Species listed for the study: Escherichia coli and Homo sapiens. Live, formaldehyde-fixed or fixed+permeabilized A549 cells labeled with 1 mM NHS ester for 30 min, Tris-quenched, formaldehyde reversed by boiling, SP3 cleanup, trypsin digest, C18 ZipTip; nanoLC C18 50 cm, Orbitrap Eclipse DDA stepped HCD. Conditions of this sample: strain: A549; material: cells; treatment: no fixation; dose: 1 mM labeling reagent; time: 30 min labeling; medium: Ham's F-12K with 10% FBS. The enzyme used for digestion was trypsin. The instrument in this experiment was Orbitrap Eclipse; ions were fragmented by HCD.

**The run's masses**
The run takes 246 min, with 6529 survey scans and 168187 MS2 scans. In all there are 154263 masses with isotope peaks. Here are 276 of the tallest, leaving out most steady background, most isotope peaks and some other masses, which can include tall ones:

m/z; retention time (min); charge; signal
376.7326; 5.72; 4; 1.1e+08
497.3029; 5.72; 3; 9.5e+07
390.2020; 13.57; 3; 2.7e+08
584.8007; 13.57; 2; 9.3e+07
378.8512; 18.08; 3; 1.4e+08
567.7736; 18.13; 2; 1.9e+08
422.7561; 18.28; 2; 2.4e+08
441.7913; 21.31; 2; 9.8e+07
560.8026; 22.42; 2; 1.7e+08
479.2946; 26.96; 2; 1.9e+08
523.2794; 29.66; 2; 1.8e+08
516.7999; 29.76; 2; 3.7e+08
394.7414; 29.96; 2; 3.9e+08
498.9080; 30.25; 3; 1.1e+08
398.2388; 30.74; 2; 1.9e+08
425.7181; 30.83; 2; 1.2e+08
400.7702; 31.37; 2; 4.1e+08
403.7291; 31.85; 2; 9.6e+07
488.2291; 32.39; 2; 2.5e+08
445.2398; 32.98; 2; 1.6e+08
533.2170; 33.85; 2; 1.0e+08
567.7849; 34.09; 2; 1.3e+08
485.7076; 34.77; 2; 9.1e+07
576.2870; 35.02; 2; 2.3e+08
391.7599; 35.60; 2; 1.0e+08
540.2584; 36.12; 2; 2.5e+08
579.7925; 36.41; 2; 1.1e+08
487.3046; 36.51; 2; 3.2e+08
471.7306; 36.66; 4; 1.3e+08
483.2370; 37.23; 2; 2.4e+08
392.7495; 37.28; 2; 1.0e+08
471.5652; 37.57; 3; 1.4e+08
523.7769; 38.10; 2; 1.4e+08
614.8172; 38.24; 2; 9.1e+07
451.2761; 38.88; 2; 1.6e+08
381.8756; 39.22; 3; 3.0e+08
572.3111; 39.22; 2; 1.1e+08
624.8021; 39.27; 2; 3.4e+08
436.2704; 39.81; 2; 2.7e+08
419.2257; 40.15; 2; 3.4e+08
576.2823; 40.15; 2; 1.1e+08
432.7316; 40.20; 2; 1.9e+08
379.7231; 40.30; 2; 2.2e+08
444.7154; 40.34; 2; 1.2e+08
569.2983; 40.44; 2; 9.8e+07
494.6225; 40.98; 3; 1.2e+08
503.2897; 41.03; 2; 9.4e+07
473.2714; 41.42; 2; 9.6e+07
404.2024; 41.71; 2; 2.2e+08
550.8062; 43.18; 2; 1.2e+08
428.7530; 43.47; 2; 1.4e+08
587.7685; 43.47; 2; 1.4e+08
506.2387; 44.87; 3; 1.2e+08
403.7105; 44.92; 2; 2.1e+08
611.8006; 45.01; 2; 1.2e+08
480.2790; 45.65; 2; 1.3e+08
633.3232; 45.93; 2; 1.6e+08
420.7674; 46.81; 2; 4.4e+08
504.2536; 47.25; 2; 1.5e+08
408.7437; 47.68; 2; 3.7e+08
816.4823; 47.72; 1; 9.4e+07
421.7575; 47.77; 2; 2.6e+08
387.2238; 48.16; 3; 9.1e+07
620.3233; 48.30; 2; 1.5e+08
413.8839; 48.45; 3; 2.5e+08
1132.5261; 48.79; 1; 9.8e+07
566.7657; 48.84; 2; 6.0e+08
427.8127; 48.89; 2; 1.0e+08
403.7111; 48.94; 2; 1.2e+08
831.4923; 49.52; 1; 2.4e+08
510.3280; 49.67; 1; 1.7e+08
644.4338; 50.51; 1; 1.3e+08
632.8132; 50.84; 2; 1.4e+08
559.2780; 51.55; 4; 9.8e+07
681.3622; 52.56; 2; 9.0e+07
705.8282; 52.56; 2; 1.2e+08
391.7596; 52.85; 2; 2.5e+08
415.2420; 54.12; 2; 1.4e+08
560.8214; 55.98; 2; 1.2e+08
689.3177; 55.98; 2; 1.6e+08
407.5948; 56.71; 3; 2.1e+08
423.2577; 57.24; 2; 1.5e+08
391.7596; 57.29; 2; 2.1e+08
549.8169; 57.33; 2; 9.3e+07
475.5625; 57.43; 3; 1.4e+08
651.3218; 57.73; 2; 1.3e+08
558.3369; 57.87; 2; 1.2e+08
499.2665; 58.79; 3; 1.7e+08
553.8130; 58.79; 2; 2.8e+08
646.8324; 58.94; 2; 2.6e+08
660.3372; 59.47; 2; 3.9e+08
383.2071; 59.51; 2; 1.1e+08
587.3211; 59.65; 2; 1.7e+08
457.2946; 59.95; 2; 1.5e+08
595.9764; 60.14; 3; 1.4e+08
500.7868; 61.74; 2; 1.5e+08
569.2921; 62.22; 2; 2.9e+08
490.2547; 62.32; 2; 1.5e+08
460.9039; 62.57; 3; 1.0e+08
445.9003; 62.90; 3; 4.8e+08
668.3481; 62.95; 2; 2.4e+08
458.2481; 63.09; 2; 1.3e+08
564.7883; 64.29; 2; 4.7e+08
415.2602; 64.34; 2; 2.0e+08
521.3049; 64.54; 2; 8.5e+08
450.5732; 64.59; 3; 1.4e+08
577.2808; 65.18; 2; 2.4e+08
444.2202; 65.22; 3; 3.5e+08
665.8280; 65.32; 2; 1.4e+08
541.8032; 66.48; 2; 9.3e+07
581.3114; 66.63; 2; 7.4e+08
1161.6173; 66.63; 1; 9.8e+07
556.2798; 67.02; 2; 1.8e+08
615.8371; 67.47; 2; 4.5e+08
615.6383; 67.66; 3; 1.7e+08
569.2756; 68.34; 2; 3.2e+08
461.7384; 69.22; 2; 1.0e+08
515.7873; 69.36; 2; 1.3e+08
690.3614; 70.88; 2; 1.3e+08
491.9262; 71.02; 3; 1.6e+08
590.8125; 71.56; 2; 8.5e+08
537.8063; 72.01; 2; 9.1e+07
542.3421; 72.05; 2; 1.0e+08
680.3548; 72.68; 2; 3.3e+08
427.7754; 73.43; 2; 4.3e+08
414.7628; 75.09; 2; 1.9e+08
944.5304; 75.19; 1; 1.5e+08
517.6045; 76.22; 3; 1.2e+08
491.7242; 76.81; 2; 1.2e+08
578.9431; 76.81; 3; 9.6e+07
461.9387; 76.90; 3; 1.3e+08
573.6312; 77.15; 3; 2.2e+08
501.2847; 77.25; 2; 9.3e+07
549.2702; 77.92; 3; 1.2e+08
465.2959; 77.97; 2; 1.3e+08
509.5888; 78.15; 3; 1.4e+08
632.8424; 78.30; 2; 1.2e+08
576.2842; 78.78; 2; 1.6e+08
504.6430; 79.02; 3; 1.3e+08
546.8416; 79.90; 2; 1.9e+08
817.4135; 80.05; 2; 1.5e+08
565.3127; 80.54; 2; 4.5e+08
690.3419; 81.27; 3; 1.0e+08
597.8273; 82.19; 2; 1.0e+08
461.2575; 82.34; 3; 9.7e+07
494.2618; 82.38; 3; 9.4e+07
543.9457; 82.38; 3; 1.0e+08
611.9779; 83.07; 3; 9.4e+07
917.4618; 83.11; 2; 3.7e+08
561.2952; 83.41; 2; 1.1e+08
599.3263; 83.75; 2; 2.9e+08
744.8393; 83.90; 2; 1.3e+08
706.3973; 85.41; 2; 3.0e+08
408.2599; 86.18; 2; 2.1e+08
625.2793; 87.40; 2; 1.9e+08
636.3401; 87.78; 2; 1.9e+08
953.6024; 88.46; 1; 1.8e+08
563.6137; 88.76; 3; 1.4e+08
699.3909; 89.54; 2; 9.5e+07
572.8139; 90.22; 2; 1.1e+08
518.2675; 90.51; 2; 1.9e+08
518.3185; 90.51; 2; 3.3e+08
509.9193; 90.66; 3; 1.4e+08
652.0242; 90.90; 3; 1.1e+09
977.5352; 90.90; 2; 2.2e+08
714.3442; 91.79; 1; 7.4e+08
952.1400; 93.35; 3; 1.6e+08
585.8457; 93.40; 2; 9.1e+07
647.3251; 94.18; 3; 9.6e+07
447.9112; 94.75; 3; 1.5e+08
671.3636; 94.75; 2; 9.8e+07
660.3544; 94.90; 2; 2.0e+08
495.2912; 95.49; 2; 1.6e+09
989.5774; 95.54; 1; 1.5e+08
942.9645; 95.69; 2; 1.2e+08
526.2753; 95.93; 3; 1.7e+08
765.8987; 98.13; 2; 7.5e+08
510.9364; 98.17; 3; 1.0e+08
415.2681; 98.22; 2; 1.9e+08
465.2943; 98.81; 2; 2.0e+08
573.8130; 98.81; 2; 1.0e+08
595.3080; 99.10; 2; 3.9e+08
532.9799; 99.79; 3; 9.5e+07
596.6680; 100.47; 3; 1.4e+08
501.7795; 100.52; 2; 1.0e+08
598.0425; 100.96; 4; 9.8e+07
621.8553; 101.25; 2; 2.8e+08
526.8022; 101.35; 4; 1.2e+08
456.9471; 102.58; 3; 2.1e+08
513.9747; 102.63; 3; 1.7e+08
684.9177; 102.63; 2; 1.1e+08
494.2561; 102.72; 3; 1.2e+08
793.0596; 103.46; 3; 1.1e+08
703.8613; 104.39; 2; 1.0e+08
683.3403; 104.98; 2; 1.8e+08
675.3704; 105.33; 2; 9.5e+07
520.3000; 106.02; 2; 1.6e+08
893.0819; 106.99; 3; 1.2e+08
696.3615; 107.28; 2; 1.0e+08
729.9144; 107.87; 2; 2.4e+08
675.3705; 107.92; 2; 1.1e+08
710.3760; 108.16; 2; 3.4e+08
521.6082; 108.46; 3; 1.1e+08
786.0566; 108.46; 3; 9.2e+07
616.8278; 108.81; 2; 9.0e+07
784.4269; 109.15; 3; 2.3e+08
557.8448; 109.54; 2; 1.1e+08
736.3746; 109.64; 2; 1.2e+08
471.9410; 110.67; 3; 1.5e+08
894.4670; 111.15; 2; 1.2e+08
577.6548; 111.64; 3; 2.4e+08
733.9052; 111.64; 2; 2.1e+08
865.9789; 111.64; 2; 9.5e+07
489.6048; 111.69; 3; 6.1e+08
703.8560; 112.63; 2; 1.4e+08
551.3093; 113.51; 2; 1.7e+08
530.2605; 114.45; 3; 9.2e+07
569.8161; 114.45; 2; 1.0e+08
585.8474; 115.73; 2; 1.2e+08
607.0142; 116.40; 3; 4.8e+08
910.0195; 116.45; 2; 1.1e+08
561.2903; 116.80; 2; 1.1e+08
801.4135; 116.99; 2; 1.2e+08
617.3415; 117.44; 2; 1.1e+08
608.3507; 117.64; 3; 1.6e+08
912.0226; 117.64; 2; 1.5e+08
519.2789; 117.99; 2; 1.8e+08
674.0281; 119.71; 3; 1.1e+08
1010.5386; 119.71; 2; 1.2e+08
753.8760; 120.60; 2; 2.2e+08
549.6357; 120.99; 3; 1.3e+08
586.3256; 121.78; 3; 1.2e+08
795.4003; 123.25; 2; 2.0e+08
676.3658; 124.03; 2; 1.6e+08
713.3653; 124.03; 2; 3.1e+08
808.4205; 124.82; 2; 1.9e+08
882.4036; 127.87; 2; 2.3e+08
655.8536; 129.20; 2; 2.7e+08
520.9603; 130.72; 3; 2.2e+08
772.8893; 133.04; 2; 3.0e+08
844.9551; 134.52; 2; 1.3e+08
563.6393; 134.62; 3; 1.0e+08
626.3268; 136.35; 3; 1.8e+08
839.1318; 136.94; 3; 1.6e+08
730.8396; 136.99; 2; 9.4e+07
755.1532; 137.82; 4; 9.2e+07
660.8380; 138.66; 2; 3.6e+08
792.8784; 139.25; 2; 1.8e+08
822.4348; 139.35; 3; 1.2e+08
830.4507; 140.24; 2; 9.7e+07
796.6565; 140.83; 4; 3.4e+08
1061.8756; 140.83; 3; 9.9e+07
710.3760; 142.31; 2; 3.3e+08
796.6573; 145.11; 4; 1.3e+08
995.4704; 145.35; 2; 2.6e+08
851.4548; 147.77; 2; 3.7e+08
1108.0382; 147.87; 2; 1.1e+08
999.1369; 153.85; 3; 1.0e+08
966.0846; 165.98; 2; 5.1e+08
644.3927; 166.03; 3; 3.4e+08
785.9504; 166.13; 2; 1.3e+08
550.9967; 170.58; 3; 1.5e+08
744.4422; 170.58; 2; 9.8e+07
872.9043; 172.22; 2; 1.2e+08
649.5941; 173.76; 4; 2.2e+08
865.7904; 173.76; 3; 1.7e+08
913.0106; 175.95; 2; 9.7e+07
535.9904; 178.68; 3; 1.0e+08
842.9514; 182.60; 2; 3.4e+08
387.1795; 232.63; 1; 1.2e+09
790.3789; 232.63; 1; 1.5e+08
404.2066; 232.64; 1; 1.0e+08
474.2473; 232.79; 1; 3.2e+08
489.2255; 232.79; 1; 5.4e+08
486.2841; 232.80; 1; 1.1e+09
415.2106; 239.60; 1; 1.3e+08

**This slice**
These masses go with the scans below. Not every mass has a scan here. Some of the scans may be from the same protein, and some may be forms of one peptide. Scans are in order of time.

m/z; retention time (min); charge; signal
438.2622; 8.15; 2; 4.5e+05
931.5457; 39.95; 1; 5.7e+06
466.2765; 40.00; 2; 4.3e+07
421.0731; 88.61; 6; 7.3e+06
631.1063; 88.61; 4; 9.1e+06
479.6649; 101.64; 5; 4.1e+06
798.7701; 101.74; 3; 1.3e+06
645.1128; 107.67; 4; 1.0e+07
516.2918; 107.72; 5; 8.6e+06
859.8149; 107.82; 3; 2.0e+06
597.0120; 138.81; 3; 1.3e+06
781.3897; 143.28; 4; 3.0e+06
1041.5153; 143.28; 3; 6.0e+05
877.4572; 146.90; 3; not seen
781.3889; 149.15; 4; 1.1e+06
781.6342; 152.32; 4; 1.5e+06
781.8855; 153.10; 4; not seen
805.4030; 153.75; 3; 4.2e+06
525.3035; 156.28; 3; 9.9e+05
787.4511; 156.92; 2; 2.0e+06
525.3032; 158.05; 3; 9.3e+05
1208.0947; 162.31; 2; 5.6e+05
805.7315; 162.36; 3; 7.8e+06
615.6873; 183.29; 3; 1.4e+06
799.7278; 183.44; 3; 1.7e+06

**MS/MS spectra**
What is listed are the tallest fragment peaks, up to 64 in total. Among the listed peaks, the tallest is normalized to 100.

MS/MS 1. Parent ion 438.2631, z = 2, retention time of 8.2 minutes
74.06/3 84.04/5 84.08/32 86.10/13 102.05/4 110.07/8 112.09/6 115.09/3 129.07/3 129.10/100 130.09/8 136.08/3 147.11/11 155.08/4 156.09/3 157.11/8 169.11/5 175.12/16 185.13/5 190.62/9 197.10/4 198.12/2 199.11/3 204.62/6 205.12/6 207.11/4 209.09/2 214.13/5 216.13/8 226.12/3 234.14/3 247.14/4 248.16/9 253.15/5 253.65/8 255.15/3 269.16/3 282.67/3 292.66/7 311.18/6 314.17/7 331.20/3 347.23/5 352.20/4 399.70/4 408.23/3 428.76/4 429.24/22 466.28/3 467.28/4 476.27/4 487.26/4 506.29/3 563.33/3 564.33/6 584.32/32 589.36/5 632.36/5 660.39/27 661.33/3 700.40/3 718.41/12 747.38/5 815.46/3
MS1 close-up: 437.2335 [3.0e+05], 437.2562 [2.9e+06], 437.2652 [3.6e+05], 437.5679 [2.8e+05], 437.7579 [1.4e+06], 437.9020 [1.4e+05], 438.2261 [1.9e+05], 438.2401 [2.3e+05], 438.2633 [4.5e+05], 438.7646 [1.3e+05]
Top hit: SKALEVTK
ID confidence: 99%
From: Aldo-keto reductase family 1 member C3 (AKR1C3, P42330)
Annotation: Imm-T 74.06, Imm-E-H2O 84.04, Imm-K-NH3 84.08, Imm-L/I 86.10, Imm-E 102.05, y1-H2O 129.10, y1-NH3 130.09, y1 147.11, b2-H2O 198.12, b2-NH3 199.11, b2 216.13, y2 248.16, b3-H2O 269.16, y3 347.23, y4 476.27, y5 589.36, y6 660.39

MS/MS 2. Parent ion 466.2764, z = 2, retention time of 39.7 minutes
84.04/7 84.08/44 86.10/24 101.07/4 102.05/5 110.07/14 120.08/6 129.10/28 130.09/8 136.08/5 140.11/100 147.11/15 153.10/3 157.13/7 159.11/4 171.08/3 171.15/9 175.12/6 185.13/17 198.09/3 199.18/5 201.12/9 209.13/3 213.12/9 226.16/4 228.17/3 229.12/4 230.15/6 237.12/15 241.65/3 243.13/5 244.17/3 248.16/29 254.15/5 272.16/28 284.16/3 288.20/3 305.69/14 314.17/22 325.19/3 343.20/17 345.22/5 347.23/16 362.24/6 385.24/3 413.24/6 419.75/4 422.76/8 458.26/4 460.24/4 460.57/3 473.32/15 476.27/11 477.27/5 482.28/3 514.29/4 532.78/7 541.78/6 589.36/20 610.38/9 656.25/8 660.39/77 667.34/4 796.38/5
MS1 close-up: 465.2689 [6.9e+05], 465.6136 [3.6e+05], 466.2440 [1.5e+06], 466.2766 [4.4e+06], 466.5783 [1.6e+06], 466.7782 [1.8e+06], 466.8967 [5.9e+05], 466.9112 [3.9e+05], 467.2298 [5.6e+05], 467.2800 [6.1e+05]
Against scan 1, this peptide measures about 56.03 Da heavier. The peaks in common include that scan's y1, y2, y3, y4, y5 and y6. Moved by the same mass: scan 1's b2 to 272.16.
Top hit: SK(prop)ALEVTK
ID confidence: 90%
From: Aldo-keto reductase family 1 member C3 (AKR1C3, P42330)
Annotation: Imm-E-H2O 84.04, Imm-K-NH3 84.08, Imm-L/I 86.10, Imm-E 102.05, y1-H2O 129.10, y1-NH3 130.09, y1 147.11, y2-H2O 230.15, a2 244.17, y2 248.16, b2-H2O 254.15, b2 272.16, b5-H2O++ 284.16, ALE internal 314.17, b3-H2O 325.19, b3 343.20, y3 347.23, ALEV internal 413.24, y7++ 422.76, y4-H2O 458.26, y4 476.27, y5 589.36, y6 660.39

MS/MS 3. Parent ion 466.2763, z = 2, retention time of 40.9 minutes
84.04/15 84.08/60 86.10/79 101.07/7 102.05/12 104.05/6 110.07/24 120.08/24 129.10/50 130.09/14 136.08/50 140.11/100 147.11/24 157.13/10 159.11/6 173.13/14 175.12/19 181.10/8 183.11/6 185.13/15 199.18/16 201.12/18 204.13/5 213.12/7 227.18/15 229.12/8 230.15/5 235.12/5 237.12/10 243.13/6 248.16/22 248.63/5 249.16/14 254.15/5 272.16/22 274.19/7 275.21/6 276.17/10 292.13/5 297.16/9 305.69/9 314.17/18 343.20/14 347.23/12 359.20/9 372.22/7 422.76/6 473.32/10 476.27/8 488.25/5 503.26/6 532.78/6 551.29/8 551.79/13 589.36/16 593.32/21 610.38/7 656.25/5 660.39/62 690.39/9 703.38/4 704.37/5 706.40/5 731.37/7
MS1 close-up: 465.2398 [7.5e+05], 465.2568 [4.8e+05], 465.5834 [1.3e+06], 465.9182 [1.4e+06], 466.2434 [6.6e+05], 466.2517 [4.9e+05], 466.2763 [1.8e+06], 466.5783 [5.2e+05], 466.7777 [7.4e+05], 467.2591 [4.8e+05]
The same precursor as scan 2. Recurring here: that scan's b3, y1, y2, y3, y4, y5, y6 and y7++.
Top hit: SK(prop)ALEVTK
ID confidence: 90%
From: Aldo-keto reductase family 1 member C3 (AKR1C3, P42330)
Annotation: Imm-E-H2O 84.04, Imm-K-NH3 84.08, Imm-L/I 86.10, Imm-E 102.05, y1-H2O 129.10, y1-NH3 130.09, y1 147.11, y2-H2O 230.15, y2 248.16, b2-H2O 254.15, b2 272.16, ALE internal 314.17, b3 343.20, y3 347.23, y7++ 422.76, y4 476.27, y5 589.36, y6 660.39

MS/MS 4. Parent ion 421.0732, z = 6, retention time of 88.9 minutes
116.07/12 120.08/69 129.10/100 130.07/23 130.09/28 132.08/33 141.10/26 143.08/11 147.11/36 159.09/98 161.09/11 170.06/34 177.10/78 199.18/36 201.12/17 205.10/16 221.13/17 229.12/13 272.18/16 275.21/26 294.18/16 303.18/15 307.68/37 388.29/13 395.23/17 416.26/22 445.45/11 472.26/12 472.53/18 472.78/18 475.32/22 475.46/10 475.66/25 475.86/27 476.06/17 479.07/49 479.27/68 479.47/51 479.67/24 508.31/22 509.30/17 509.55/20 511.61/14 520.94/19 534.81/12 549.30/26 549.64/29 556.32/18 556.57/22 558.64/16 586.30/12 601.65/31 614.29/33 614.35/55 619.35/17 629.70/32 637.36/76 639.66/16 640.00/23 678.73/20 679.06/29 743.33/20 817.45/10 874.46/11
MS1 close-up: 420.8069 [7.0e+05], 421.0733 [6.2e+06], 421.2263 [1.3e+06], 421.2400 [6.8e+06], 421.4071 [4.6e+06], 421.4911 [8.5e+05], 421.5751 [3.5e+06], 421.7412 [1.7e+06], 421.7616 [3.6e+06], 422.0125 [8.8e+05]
Top hit: LWSTFHRPELVRPALENSLKK
ID confidence: 90%
From: Aldo-keto reductase family 1 member C3 (AKR1C3, P42330)
Annotation: Imm-F 120.08, y1-H2O 129.10, y1-NH3 130.09, y1 147.11, Imm-W 159.09, a2 272.18, y2 275.21, y3 388.29, y4 475.32, y16+++ 629.70, y17+++ 678.73, y17+++ 13C 679.06

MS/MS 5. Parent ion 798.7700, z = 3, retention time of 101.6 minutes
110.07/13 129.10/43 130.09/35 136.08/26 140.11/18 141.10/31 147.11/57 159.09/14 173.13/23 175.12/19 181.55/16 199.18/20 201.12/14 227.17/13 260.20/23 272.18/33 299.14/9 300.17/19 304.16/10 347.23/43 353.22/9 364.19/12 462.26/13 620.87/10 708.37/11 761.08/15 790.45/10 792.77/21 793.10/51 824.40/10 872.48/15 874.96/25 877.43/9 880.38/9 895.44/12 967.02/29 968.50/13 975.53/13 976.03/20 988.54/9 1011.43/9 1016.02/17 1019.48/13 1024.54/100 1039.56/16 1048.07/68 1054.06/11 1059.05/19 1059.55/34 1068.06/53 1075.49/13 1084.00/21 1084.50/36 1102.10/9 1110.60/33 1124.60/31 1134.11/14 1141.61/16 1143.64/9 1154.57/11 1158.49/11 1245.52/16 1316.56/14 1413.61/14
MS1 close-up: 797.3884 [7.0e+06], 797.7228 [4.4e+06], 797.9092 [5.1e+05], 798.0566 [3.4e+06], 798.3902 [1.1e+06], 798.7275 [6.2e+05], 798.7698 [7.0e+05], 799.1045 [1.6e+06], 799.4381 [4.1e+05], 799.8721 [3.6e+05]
Top hit: LWSTFHRPELVRPALEN(deam)SLK
ID confidence: 90%
From: Aldo-keto reductase family 1 member C3 (AKR1C3, P42330)
Annotation: Imm-H 110.07, y1-H2O 129.10, y1-NH3 130.09, y1 147.11, Imm-W 159.09, SL-CO internal 173.13, SL internal 201.12, y2 260.20, a2 272.18, b2 300.17, y3 347.23, y4 462.26, y11++ 620.87, y19+++ 761.08, p-H2O+++ 792.77, p-NH3+++ 793.10, y8 872.48, b16++ 967.02, b17-NH3++ 1016.02, b17++ 1024.54, y18-NH3++ 1039.56, y18++ 1048.07, b18-H2O++ 1059.05, b18-NH3++ 1059.55, b18++ 1068.06, b19++ 1124.60, b9 1154.57

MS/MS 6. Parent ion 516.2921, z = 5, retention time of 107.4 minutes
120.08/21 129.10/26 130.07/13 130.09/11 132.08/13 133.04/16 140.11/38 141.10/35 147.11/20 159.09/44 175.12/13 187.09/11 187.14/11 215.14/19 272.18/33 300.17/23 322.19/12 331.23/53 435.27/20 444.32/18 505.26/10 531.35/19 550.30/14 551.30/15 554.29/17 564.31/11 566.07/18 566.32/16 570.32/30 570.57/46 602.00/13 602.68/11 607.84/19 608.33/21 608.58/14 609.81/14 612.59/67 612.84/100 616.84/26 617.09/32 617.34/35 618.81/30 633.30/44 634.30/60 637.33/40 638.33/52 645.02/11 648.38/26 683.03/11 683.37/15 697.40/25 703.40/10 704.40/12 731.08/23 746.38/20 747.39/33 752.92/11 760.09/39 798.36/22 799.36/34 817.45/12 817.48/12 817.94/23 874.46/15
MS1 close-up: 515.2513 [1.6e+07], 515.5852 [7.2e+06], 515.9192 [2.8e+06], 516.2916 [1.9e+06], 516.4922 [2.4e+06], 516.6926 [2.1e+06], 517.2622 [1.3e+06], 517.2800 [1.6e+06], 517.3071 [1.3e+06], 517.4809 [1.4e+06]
Against scan 4, this peptide measures about 56.03 Da heavier. Shared peaks include scan 4's y1. Moved by the same mass, divided by the ion's charge: scan 4's y2 to 331.23, y3 to 444.32, y4 to 531.35, y16+++ to 648.38, y17+++ to 697.40.
Top hit: LWSTFHRPELVRPALENSLK(prop)K
ID confidence: 90%
From: Aldo-keto reductase family 1 member C3 (AKR1C3, P42330)
Annotation: Imm-F 120.08, y1-H2O 129.10, y1-NH3 130.09, y1 147.11, Imm-W 159.09, a2 272.18, b2 300.17, y2 331.23, y3 444.32, y4 531.35, b14+++ 564.31, b15+++ 602.00, b16+++ 645.02, y16+++ 648.38, b17+++ 683.03, b17+++ 13C 683.37, y17+++ 697.40, y18+++ 731.08, y19+++ 760.09

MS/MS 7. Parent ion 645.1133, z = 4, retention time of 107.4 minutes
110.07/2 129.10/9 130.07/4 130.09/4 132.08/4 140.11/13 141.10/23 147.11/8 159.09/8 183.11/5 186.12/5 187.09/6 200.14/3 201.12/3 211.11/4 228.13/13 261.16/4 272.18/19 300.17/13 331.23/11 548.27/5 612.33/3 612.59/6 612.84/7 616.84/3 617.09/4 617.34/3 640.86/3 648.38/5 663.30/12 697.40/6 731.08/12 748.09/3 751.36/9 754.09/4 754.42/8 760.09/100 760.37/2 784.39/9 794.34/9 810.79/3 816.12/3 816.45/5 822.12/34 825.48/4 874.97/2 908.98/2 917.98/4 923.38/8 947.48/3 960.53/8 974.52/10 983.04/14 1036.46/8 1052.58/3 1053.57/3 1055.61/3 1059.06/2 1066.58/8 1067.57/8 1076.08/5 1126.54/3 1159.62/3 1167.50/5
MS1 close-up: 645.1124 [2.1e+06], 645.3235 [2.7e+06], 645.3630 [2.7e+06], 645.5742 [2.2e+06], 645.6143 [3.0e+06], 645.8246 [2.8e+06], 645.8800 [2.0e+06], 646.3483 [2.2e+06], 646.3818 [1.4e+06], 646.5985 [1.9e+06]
Same neutral mass as scan 6, in a different charge state and at about the same time. Recurring here: that scan's b2, y1, y2, y16+++, y17+++, y18+++ and y19+++.
Top hit: LWSTFHRPELVRPALENSLK(prop)K
ID confidence: 85%
From: Aldo-keto reductase family 1 member C3 (AKR1C3, P42330)
Annotation: Imm-H 110.07, y1-H2O 129.10, y1-NH3 130.09, y1 147.11, Imm-W 159.09, SL-H2O internal 183.11, SL internal 201.12, a2 272.18, b2 300.17, y2 331.23, y20++++ 616.84, y20++++ 13C 617.09, y20++++ 13C2 617.34, p-NH3++++ 640.86, y16+++ 648.38, y17+++ 697.40, y18+++ 731.08, y19+++ 760.09, y20+++ 822.12, y14++ 825.48, y9 1055.61, b18++ 1067.57

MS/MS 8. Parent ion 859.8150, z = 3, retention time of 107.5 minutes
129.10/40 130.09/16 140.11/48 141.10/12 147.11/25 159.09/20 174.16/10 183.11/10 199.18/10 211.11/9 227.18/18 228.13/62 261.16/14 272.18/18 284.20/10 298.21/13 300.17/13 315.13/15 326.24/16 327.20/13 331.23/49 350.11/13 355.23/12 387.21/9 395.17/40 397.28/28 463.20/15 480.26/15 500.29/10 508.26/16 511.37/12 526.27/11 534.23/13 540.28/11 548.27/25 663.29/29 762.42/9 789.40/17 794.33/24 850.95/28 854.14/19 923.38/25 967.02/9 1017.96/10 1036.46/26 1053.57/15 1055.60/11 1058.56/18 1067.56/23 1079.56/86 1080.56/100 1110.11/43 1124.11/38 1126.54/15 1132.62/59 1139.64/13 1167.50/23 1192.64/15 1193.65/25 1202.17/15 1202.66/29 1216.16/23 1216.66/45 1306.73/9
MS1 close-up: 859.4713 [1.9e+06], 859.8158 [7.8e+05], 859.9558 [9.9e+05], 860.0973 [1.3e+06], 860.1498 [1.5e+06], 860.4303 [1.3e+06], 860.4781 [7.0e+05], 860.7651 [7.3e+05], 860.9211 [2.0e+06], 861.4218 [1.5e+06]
Top hit: LWSTFHRPELVRPALENSLK(prop)K
ID confidence: 40%
From: Aldo-keto reductase family 1 member C3 (AKR1C3, P42330), if the peptide is right
Annotation: y1-H2O 129.10, y1-NH3 130.09, y1 147.11, Imm-W 159.09, a2 272.18, b2 300.17, y2 331.23, b3 387.21, p-NH3+++ 854.14, b16++ 967.02, b18-H2O++ 1058.56, b18++ 1067.56, b19++ 1124.11, y19++ 1139.64, b20++ 1216.16, b20++ 13C 1216.66

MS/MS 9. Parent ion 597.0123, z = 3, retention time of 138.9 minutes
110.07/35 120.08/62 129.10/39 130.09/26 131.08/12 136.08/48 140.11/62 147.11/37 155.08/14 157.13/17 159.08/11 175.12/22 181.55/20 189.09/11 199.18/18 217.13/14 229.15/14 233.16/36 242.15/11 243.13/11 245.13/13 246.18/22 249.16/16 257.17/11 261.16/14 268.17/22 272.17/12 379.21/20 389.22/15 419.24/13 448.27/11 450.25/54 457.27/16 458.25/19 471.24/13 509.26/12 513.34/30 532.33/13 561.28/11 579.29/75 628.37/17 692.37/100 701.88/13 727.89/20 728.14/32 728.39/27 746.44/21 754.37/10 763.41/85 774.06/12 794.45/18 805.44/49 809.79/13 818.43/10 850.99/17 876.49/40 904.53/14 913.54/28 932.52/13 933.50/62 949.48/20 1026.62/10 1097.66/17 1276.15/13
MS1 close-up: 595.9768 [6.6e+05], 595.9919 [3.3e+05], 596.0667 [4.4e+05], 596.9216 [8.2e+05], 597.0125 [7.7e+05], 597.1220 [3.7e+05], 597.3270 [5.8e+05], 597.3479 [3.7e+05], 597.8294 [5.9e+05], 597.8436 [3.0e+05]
Top hit: SKALEVTK(prop)LAIEAGFR
ID confidence: 90%
From: Aldo-keto reductase family 1 member C3 (AKR1C3, P42330)
Annotation: Imm-F 120.08, y1 175.12, y3 379.21, b8-H2O++ 448.27, y4 450.25, b8++ 457.27, y5-H2O 561.28, y5 579.29, b6 628.37, y6 692.37, y7 763.41, y8 876.49, b8 913.54, b9 1026.62, b10 1097.66

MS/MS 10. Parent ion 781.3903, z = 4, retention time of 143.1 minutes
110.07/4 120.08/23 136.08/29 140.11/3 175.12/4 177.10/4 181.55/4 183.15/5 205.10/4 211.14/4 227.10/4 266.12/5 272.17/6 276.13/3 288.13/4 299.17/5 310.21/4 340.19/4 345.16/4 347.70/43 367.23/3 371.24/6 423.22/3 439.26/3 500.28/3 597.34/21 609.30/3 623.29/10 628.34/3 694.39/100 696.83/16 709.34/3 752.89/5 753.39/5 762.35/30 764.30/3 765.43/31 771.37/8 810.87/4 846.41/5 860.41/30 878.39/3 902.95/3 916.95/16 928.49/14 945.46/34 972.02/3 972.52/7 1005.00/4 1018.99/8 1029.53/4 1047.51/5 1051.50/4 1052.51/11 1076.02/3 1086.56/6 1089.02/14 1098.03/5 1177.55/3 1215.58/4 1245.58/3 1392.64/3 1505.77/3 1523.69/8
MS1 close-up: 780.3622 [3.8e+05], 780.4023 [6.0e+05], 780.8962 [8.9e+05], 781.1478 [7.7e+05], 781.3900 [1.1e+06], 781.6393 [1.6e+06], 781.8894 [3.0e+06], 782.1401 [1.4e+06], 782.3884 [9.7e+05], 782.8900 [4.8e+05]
Top hit: HQC(cam)VK(prop)LNDGHFMPVLGFGTYAPPEVPR
ID confidence: 85%
From: Aldo-keto reductase family 1 member C3 (AKR1C3, P42330)
Annotation: Imm-H 110.07, Imm-F 120.08, Imm-Y 136.08, y1 175.12, GF-CO internal 177.10, GF internal 205.10, PE internal 227.10, b2 266.12, y2 272.17, y5++ 299.17, PVL internal 310.21, y6++ 347.70, PVLG internal 367.23, y3 371.24, PPEV internal 423.22, y4 500.28, y5 597.34, b10++ 623.29, y6 694.39, b11++ 696.83, b5 709.34, b12++ 762.35, y7 765.43, b13++ 810.87, b14++ 860.41, b15++ 916.95, y8 928.49, b16++ 945.46, b17++ 1018.99, y9 1029.53, b18++ 1047.51, b8 1051.50, y10 1086.56, b19-H2O++ 1089.02, b19++ 1098.03, b10 1245.58, b11 1392.64, b12 1523.69

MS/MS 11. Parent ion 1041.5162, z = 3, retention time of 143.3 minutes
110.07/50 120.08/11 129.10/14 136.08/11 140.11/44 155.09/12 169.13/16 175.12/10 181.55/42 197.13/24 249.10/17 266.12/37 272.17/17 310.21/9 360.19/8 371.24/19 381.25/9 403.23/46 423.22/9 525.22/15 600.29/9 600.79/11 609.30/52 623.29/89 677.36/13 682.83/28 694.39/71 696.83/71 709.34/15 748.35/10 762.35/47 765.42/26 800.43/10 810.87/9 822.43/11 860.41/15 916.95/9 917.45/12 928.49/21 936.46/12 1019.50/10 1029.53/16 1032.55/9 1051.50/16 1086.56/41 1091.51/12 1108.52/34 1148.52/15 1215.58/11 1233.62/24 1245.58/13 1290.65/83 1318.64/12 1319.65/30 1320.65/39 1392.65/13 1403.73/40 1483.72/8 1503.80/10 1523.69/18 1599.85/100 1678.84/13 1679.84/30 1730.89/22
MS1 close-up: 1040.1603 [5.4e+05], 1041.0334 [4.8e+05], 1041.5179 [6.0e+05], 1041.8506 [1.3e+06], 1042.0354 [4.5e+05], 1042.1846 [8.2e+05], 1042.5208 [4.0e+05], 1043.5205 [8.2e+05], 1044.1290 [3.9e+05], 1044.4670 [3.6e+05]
The same neutral mass as scan 10, at another charge and at about the same time. The peaks in common include scan 10's y1, y2, y3, y6, y7, y8, y9 and y10.
Top hit: HQC(cam)VK(prop)LNDGHFMPVLGFGTYAPPEVPR
ID confidence: 90%
From: Aldo-keto reductase family 1 member C3 (AKR1C3, P42330)
Annotation: Imm-H 110.07, Imm-F 120.08, Imm-Y 136.08, PV-CO internal 169.13, y1 175.12, PV internal 197.13, b2-NH3 249.10, b2 266.12, y2 272.17, PVL internal 310.21, y3 371.24, PPEV internal 423.22, b4 525.22, b10++ 623.29, y6-NH3 677.36, y6 694.39, b11++ 696.83, b5 709.34, b12++ 762.35, y7 765.42, y15++ 800.43, b13++ 810.87, b6 822.43, b14++ 860.41, b15++ 916.95, b15++ 13C 917.45, y8 928.49, y9 1029.53, b8 1051.50, y10 1086.56, b9 1108.52, y11 1233.62, b10 1245.58, y12 1290.65, b11 1392.65, y13 1403.73, b12 1523.69, y15 1599.85, y16 1730.89

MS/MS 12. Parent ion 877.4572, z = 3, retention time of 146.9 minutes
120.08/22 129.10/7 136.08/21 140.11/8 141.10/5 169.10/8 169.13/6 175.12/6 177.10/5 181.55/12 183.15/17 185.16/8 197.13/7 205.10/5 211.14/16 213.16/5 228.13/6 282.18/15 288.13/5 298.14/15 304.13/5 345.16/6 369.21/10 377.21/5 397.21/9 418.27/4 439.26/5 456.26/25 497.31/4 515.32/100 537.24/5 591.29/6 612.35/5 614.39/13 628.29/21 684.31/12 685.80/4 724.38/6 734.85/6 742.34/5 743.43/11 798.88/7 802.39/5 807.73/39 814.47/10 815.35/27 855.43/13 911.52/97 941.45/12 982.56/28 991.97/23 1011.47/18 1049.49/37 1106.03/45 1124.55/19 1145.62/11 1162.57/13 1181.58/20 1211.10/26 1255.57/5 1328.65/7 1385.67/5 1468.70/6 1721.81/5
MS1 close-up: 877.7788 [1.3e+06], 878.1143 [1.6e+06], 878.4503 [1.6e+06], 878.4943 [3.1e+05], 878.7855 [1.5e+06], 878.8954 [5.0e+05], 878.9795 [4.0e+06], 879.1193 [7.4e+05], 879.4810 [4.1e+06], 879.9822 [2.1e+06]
Top hit: LNDGHFMPVLGFGTYAPPEVPRSK at M+1
ID confidence: 80%
From: Aldo-keto reductase family 1 member C3 (AKR1C3, P42330), if the peptide is right
Annotation: Imm-F 120.08, y1-H2O 129.10, Imm-Y 136.08, b2 228.13, b5 537.24, b11++ 591.29, b6 684.31, b14-H2O++ 734.85, b7 815.35, b9 1011.47, b10 1124.55, b11 1181.58, b12 1328.65, b13 1385.67, b14-H2O 1468.70

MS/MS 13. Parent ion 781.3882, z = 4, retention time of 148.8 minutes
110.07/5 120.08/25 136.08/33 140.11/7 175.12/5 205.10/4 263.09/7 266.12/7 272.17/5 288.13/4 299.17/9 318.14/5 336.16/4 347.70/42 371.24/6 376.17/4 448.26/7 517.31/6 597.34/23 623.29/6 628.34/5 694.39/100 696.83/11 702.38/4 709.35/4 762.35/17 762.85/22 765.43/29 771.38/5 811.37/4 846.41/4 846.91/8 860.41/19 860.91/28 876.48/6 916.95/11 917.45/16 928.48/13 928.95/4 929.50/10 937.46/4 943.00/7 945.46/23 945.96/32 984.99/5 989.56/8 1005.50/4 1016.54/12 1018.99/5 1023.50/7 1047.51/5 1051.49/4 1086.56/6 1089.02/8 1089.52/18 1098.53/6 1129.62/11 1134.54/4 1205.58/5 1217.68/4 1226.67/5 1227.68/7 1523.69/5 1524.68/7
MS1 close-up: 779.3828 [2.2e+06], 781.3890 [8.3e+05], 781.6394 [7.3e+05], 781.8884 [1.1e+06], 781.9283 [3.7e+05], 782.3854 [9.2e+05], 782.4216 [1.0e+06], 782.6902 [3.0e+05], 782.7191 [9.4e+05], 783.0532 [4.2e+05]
The same neutral mass as scan 11, in a different charge state, but 6 min later. The peaks in common include that scan's b14++, b15++, y1, y2, y3, y6, y7 and y10.
Top hit: HQC(cam)VK(prop)LNDGHFMPVLGFGTYAPPEVPR
ID confidence: 85%
From: Aldo-keto reductase family 1 member C3 (AKR1C3, P42330)
Annotation: Imm-H 110.07, Imm-F 120.08, Imm-Y 136.08, y1 175.12, GF internal 205.10, b2 266.12, y2 272.17, y5++ 299.17, TYA-H2O internal 318.14, TYA internal 336.16, y6++ 347.70, y3 371.24, FMP internal 376.17, y5 597.34, b10++ 623.29, y6 694.39, b11++ 696.83, b5 709.35, b12++ 762.35, b12++ 13C 762.85, y7 765.43, b14++ 860.41, b14++ 13C 860.91, b15++ 916.95, b15++ 13C 917.45, b16++ 945.46, b16++ 13C 945.96, b17++ 1018.99, b18++ 1047.51, y10 1086.56, b19-H2O++ 1089.02, b19-NH3++ 1089.52, b12 1523.69, b12 13C 1524.68

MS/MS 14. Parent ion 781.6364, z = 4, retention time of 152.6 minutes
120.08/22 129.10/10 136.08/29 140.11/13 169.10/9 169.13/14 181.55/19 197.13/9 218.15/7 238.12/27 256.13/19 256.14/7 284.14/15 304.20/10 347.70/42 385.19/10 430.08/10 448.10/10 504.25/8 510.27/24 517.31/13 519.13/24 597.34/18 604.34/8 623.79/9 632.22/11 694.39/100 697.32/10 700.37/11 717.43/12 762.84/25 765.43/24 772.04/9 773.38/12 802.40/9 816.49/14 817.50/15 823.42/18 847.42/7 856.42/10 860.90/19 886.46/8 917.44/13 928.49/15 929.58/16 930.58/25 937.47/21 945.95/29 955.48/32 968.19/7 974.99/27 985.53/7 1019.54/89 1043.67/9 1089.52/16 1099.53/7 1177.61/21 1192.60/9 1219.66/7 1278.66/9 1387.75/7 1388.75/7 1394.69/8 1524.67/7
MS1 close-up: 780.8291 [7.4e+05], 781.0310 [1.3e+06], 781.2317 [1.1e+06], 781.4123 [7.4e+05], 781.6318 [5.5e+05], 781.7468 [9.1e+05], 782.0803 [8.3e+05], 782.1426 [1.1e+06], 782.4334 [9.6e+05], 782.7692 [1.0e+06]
Top hit: HQC(cam)VK(cam)LNDGHFMPVLGFGTYAPPEVPR
ID confidence: 25%
Not ruled out: H(cam)QC(cam)VKLNDGHFMPVLGFGTYAPPEVPR - 10%
Localization is not certain.
From: Aldo-keto reductase family 1 member C3 (AKR1C3, P42330), if the peptide is right
Annotation under the best match: Imm-F 120.08, Imm-Y 136.08, y6++ 347.70, y5 597.34, b10++ 623.79, y6 694.39, b11++ 697.32, b12++ 762.84, y7 765.43, b6 823.42, b14++ 860.90, b15++ 917.44, y8 928.49, b7 937.47, b16++ 945.95, b19-H2O++ 1089.52, b12 1524.67

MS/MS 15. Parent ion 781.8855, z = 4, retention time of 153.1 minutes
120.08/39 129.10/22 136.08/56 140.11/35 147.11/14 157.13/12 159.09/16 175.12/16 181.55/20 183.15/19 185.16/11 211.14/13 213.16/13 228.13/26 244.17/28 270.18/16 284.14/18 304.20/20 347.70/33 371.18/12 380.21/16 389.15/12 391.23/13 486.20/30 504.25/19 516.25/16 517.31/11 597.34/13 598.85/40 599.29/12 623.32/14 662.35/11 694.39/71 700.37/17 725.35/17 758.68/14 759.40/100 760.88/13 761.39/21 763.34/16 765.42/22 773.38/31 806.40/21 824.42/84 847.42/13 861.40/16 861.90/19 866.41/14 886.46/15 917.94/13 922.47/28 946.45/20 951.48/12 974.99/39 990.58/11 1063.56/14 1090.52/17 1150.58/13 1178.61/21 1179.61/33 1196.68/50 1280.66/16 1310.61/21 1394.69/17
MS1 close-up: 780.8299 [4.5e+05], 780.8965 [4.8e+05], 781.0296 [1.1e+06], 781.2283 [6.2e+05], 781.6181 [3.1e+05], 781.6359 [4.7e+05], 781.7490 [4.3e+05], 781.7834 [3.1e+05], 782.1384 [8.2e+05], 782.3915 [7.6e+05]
Top hit: HQC(cam)VK(cm)LNDGHFMPVLGFGTYAPPEVPR
ID confidence: 35%
From: Aldo-keto reductase family 1 member C3 (AKR1C3, P42330), if the peptide is right
Annotation: Imm-F 120.08, Imm-Y 136.08, y1 175.12, VLG internal 270.18, y6++ 347.70, y5 597.34, y6 694.39, b12++ 763.34, y7 765.42, b6-H2O 806.40, b6 824.42, b14++ 861.40, b14++ 13C 861.90, b15++ 917.94, b16++ 946.45, b19-NH3++ 1090.52

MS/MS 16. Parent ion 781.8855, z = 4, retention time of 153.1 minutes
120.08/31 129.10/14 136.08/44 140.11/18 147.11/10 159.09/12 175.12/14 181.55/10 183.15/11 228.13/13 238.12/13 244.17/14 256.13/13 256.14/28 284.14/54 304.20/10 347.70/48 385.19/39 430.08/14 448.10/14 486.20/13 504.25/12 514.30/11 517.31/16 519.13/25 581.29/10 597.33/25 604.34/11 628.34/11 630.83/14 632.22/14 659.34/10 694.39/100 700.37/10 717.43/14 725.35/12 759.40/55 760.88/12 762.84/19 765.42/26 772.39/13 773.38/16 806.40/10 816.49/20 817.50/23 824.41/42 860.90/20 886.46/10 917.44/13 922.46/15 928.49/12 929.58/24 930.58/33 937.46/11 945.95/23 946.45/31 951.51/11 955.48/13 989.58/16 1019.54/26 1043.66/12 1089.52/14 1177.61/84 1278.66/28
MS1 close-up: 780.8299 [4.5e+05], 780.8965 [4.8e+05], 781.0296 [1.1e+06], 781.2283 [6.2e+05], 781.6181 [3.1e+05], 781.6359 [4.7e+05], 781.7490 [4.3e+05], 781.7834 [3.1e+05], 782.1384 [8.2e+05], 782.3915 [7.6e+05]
Top hit: HQC(cam)VK(cm)LNDGHFMPVLGFGTYAPPEVPR
ID confidence: 35%
From: Aldo-keto reductase family 1 member C3 (AKR1C3, P42330), if the peptide is right
Annotation: Imm-F 120.08, Imm-Y 136.08, y1 175.12, y6++ 347.70, PVLGF internal 514.30, y5 597.33, y6 694.39, y7 765.42, b6-H2O 806.40, b6 824.41, y8 928.49, b16++ 946.45

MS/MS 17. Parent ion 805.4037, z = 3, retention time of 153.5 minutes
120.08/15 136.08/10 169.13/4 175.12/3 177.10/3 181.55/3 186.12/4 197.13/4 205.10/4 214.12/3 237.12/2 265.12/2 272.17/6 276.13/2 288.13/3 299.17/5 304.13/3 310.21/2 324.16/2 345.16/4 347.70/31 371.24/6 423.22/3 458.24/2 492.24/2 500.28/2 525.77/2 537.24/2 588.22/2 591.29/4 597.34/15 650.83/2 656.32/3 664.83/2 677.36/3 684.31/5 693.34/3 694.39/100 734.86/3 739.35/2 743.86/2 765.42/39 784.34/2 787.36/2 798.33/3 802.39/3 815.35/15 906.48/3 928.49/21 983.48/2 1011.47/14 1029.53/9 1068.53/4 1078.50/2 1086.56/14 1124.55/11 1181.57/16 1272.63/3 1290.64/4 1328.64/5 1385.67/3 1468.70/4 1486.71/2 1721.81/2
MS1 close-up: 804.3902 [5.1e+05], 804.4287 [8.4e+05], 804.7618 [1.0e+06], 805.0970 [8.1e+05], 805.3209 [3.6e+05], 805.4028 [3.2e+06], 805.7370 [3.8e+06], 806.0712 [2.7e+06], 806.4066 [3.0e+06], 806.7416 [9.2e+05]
Relative to scan 13, this peptide measures about 708.33 Da lighter. The peaks in common include scan 13's y2, y3, y5, y5++, y6, y6++, y7 and y10. Moved by the same mass, divided by the ion's charge: scan 13's b12 to 815.35 (b7 here), b16++ to 591.29 (b11++ here), b17++ to 664.83 (b12++ here), b18++ to 693.34 (b13++ here).
Top hit: LNDGHFMPVLGFGTYAPPEVPR
ID confidence: 99%
From: Aldo-keto reductase family 1 member C3 (AKR1C3, P42330) (or a close relative)
Annotation: Imm-F 120.08, Imm-Y 136.08, PV-CO internal 169.13, y1 175.12, GF-CO internal 177.10, y3++ 186.12, PV internal 197.13, GF internal 205.10, TY-CO internal 237.12, TY internal 265.12, y2 272.17, y5++ 299.17, PVL internal 310.21, PPE internal 324.16, y6++ 347.70, y3 371.24, PPEV internal 423.22, y4 500.28, b5 537.24, b11++ 591.29, y5 597.34, b12-NH3++ 656.32, b12++ 664.83, y6-NH3 677.36, b6 684.31, b13++ 693.34, y6 694.39, b14-H2O++ 734.86, b14++ 743.86, y7 765.42, a7 787.36, b7-NH3 798.33, b7 815.35, y8 928.49, a9 983.48, b9 1011.47, y9 1029.53, y10 1086.56, b10 1124.55, b11 1181.57, y12-H2O 1272.63, y12 1290.64, b12 1328.64, b13 1385.67, b14-H2O 1468.70, b14 1486.71

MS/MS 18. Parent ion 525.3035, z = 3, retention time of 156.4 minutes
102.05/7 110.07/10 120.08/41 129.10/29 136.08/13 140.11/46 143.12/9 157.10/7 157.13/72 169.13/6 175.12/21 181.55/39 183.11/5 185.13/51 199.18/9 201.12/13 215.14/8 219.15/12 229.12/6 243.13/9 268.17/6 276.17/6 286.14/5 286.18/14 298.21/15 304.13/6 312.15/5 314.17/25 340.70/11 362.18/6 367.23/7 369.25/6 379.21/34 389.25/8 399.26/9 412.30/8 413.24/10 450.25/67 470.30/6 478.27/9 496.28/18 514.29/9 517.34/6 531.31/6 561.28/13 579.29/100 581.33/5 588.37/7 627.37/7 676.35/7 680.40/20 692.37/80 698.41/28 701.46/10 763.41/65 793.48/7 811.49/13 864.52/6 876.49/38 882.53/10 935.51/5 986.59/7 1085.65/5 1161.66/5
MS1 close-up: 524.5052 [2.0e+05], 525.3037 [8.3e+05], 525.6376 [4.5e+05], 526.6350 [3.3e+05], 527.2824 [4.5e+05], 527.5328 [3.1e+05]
Against scan 9, this peptide measures about 215.13 Da lighter. The peaks in common include scan 9's y1, y3, y4, y5, y6, y7 and y8. Moved by the same mass: scan 9's b6 to 413.24 (b4 here), b8 to 698.41 (b6 here), b9 to 811.49 (b7 here), b10 to 882.53 (b8 here).
Top hit: ALEVTK(prop)LAIEAGFR
ID confidence: 90%
From: Aldo-keto reductase family 1 member C3 (AKR1C3, P42330)
Annotation: Imm-E 102.05, Imm-F 120.08, a2 157.13, y1 175.12, VT-H2O internal 183.11, b2 185.13, VT internal 201.12, LE-CO internal 215.14, EV internal 229.12, LE internal 243.13, a3 286.18, K(prop)L internal 298.21, b3 314.17, b6-H2O++ 340.70, y3-NH3 362.18, K(prop)LA internal 369.25, y3 379.21, TK(prop)L internal 399.26, b4 413.24, y4 450.25, TK(prop)LA internal 470.30, b5-H2O 496.28, b5 514.29, y5-H2O 561.28, y5 579.29, y10++ 581.33, b6-H2O 680.40, y6 692.37, b6 698.41, y7 763.41, b7-H2O 793.48, b7 811.49, b8-H2O 864.52, y8 876.49, b8 882.53, y10 1161.66

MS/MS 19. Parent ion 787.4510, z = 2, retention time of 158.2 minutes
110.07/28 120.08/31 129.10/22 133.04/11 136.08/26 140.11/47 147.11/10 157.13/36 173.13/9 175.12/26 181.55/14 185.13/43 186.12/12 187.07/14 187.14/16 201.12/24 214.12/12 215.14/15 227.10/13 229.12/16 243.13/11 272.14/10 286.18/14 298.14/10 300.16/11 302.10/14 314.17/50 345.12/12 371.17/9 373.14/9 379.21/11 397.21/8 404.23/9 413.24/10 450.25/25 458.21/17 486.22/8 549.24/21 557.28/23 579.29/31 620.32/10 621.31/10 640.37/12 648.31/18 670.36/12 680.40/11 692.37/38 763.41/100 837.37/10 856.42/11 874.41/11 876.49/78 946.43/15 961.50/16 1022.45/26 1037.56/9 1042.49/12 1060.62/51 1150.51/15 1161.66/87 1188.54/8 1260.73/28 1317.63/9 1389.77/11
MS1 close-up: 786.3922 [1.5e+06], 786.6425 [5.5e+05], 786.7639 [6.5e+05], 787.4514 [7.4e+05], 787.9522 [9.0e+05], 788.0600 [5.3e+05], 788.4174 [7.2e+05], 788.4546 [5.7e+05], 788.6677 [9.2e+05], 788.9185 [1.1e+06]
The same neutral mass as scan 18, at another charge, but 2 min later. Recurring here: that scan's y1, y3, y4, y5, y6, y7, y8 and y10.
Top hit: ALEVTK(prop)LAIEAGFR
ID confidence: 90%
From: Aldo-keto reductase family 1 member C3 (AKR1C3, P42330)
Annotation: Imm-F 120.08, a2 157.13, VT-CO internal 173.13, y1 175.12, b2 185.13, VT internal 201.12, LE-CO internal 215.14, EV internal 229.12, LE internal 243.13, a3 286.18, b3 314.17, y3 379.21, b4 413.24, y4 450.25, y5 579.29, b6-H2O 680.40, y6 692.37, y7 763.41, y8 876.49, y9 1060.62, y10 1161.66, y11 1260.73, y12 1389.77

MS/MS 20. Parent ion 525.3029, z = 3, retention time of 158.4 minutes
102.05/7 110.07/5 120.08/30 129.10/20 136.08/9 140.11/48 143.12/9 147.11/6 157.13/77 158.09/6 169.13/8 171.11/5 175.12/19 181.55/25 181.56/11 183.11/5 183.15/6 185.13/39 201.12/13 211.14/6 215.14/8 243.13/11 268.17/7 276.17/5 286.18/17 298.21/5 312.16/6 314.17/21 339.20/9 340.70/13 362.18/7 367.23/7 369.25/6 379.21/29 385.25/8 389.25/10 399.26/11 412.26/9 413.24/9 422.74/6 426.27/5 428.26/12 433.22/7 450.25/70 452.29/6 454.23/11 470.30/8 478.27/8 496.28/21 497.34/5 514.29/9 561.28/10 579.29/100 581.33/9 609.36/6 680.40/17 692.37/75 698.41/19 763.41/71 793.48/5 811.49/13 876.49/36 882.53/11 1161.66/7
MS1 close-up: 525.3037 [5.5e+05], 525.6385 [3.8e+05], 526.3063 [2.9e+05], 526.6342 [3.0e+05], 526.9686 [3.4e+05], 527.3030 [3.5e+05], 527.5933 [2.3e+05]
Same neutral mass as scan 19, in a different charge state and at about the same time. The peaks in common include that scan's y1, y3, y4, y5, y6, y7, y8 and y10.
Top hit: ALEVTK(prop)LAIEAGFR
ID confidence: 90%
From: Aldo-keto reductase family 1 member C3 (AKR1C3, P42330)
Annotation: Imm-E 102.05, Imm-F 120.08, a2 157.13, y1-NH3 158.09, y1 175.12, VT-H2O internal 183.11, b2 185.13, VT internal 201.12, LE-CO internal 215.14, LE internal 243.13, a3 286.18, K(prop)L internal 298.21, b3 314.17, b6-H2O++ 340.70, y3-NH3 362.18, K(prop)LA internal 369.25, y3 379.21, a4 385.25, TK(prop)L internal 399.26, b4 413.24, y4-NH3 433.22, y4 450.25, TK(prop)LA internal 470.30, b5-H2O 496.28, b5 514.29, y5-H2O 561.28, y5 579.29, y10++ 581.33, b6-H2O 680.40, y6 692.37, b6 698.41, y7 763.41, b7-H2O 793.48, b7 811.49, y8 876.49, b8 882.53, y10 1161.66

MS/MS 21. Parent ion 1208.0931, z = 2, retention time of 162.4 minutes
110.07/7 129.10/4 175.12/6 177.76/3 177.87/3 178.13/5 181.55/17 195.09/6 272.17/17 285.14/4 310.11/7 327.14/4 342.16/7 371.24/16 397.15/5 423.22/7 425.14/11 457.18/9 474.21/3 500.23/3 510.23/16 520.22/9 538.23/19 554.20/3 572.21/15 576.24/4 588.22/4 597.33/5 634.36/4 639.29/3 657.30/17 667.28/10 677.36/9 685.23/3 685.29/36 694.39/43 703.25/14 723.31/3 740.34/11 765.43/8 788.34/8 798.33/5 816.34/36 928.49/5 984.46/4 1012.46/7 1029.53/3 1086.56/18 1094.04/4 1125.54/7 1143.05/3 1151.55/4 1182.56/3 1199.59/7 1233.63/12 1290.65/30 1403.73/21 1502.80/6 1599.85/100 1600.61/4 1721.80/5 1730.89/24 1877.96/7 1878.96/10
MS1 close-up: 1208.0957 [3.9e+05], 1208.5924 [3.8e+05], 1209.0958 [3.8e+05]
Against scan 17, this peptide measures about 0.98 Da heavier. Shared peaks include scan 17's y3, y5, y6, y7, y8, y9, y10 and y12. Moved by the same mass: that scan's b5 to 538.23, b6 to 685.29, b7 to 816.34, b9 to 1012.46, b10 to 1125.54.
Top hit: LN(deam)DGHFMPVLGFGTYAPPEVPR
ID confidence: 98%
From: Aldo-keto reductase family 1 member C3 (AKR1C3, P42330) (or a close relative)
Annotation: Imm-H 110.07, y1 175.12, GH internal 195.09, y2 272.17, HF internal 285.14, DGH internal 310.11, GHF internal 342.16, y3 371.24, PPEV internal 423.22, N(deam)DGH internal 425.14, DGHF internal 457.18, a5 510.23, b5-H2O 520.22, b5 538.23, y5 597.33, a6 657.30, b6-H2O 667.28, y6-NH3 677.36, b6 685.29, y6 694.39, y7 765.43, a7 788.34, b7-H2O 798.33, b7 816.34, y8 928.49, a9 984.46, b9 1012.46, y9 1029.53, y10 1086.56, y20++ 1094.04, b10 1125.54, y21++ 1151.55, b11 1182.56, p-NH3++ 1199.59, y11 1233.63, y12 1290.65, y13 1403.73, y14 1502.80, y15 1599.85, b16 1721.80, y16 1730.89, y17 1877.96, y17 13C 1878.96

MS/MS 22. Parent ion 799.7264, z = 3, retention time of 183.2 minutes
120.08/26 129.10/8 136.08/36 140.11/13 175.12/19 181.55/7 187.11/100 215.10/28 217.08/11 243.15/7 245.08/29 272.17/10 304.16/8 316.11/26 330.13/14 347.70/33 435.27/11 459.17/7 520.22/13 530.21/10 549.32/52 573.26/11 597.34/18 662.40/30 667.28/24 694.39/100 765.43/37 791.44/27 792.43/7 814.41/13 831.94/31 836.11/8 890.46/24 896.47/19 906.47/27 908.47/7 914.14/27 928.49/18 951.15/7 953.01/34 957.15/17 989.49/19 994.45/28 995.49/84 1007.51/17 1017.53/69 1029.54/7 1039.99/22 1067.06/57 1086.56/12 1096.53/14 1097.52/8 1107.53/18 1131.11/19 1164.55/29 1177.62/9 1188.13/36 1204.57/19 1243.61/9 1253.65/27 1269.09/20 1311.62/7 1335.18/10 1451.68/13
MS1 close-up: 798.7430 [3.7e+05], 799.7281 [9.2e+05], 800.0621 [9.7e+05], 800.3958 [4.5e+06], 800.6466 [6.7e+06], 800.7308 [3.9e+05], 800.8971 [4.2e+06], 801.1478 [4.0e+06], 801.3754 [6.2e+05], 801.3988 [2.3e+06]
Compared with scan 17, the neutral mass is about 17.03 Da lighter. The peaks in common include scan 17's y2, y5, y6, y6++, y7, y8, y9 and y10. Shifted by that mass: scan 17's b5 to 520.22, b6 to 667.28, b9 to 994.45, b10 to 1107.53, b11 to 1164.55.
Top hit: LN(-nh3)DGHFMPVLGFGTYAPPEVPR
ID confidence: 70%
From: Aldo-keto reductase family 1 member C3 (AKR1C3, P42330) (or a close relative), if the peptide is right
Annotation: Imm-F 120.08, Imm-Y 136.08, y1 175.12, y2 272.17, y6++ 347.70, b5 520.22, y5 597.34, b6 667.28, y6 694.39, y7 765.43, y8 928.49, b9 994.45, y9 1029.54, y10 1086.56, b10 1107.53, b11 1164.55, b12 1311.62, b14-H2O 1451.68

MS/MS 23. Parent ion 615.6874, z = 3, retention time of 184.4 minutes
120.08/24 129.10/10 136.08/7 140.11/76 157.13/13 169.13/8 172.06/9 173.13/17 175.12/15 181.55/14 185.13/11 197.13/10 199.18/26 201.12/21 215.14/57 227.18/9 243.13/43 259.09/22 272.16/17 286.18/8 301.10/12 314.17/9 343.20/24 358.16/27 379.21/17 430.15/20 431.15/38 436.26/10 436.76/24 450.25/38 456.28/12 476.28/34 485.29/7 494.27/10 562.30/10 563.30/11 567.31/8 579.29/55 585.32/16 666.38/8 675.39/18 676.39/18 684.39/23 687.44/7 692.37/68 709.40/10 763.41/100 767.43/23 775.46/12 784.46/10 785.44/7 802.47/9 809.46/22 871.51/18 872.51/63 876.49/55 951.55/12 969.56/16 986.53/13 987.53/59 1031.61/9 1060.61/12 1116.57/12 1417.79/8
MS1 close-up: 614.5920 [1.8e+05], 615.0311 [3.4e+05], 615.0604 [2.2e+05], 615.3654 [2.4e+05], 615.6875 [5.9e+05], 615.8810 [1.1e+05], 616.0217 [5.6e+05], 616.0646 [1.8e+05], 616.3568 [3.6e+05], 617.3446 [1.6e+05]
Compared with scan 9, the neutral mass is about 56.03 Da heavier. The peaks in common include scan 9's y1, y3, y4, y5, y6, y7 and y8. Shifted by that mass, divided by the ion's charge: that scan's b6 to 684.39, b8 to 969.56, b8++ to 485.29.
Top hit: SK(prop)ALEVTK(prop)LAIEAGFR
ID confidence: 80%
From: Aldo-keto reductase family 1 member C3 (AKR1C3, P42330), if the peptide is right
Annotation: Imm-F 120.08, AL-CO internal 157.13, VT-CO internal 173.13, y1 175.12, AL internal 185.13, VT internal 201.12, LE-CO internal 215.14, LE internal 243.13, b2 272.16, TK(prop) internal 286.18, ALE internal 314.17, b3 343.20, y3 379.21, y4 450.25, b4 456.28, b8-H2O++ 476.28, b8++ 485.29, b5-H2O 567.31, y5 579.29, b5 585.32, b6-H2O 666.38, b6 684.39, y6 692.37, y7 763.41, b7-H2O 767.43, b7 785.44, y8 876.49, b8-H2O 951.55, b8 969.56, y9 1060.61

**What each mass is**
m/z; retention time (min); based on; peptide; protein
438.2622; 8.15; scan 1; SKALEVTK; AKR1C3
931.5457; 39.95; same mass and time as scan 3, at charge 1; SK(prop)ALEVTK; AKR1C3
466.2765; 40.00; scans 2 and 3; SK(prop)ALEVTK; AKR1C3
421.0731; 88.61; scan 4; LWSTFHRPELVRPALENSLKK; AKR1C3
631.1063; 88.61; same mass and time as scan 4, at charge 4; LWSTFHRPELVRPALENSLKK; AKR1C3
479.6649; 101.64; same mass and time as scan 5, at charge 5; LWSTFHRPELVRPALEN(deam)SLK; AKR1C3
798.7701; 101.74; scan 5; LWSTFHRPELVRPALEN(deam)SLK; AKR1C3
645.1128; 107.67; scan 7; LWSTFHRPELVRPALENSLK(prop)K; AKR1C3
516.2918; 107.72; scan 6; LWSTFHRPELVRPALENSLK(prop)K; AKR1C3
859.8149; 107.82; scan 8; LWSTFHRPELVRPALENSLK(prop)K (only a guess); AKR1C3, if the peptide is right
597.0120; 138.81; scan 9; SKALEVTK(prop)LAIEAGFR; AKR1C3
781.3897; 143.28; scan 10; HQC(cam)VK(prop)LNDGHFMPVLGFGTYAPPEVPR; AKR1C3
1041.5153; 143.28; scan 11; HQC(cam)VK(prop)LNDGHFMPVLGFGTYAPPEVPR; AKR1C3
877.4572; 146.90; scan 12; LNDGHFMPVLGFGTYAPPEVPRSK at M+1 (uncertain); AKR1C3, if the peptide is right
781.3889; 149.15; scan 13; HQC(cam)VK(prop)LNDGHFMPVLGFGTYAPPEVPR; AKR1C3
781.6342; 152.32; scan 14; HQC(cam)VK(cam)LNDGHFMPVLGFGTYAPPEVPR (only a guess); AKR1C3, if the peptide is right
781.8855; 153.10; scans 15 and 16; HQC(cam)VK(cm)LNDGHFMPVLGFGTYAPPEVPR (only a guess); AKR1C3, if the peptide is right
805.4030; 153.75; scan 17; LNDGHFMPVLGFGTYAPPEVPR; AKR1C3 (or a close relative)
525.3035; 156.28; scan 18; ALEVTK(prop)LAIEAGFR; AKR1C3
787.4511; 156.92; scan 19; ALEVTK(prop)LAIEAGFR; AKR1C3
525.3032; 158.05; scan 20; ALEVTK(prop)LAIEAGFR; AKR1C3
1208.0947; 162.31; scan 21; LN(deam)DGHFMPVLGFGTYAPPEVPR; AKR1C3 (or a close relative)
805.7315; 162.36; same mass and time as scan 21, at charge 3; LN(deam)DGHFMPVLGFGTYAPPEVPR; AKR1C3 (or a close relative)
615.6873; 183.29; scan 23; SK(prop)ALEVTK(prop)LAIEAGFR (uncertain); AKR1C3, if the peptide is right
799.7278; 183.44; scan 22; LN(-nh3)DGHFMPVLGFGTYAPPEVPR (uncertain); AKR1C3 (or a close relative), if the peptide is right

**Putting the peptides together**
- Scans 1, 2, 3, 4, 5, 6, 7, 9, 10, 11, 13, 17, 18, 19, 20 and 21: 7 peptides of Aldo-keto reductase family 1 member C3 (AKR1C3, P42330). These scans cover residues 5-47 and 85-105 of its 323 residues. 1 of the peptides could also come from a close relative. Scans 8, 12, 14, 15, 16, 22 and 23 may belong here too.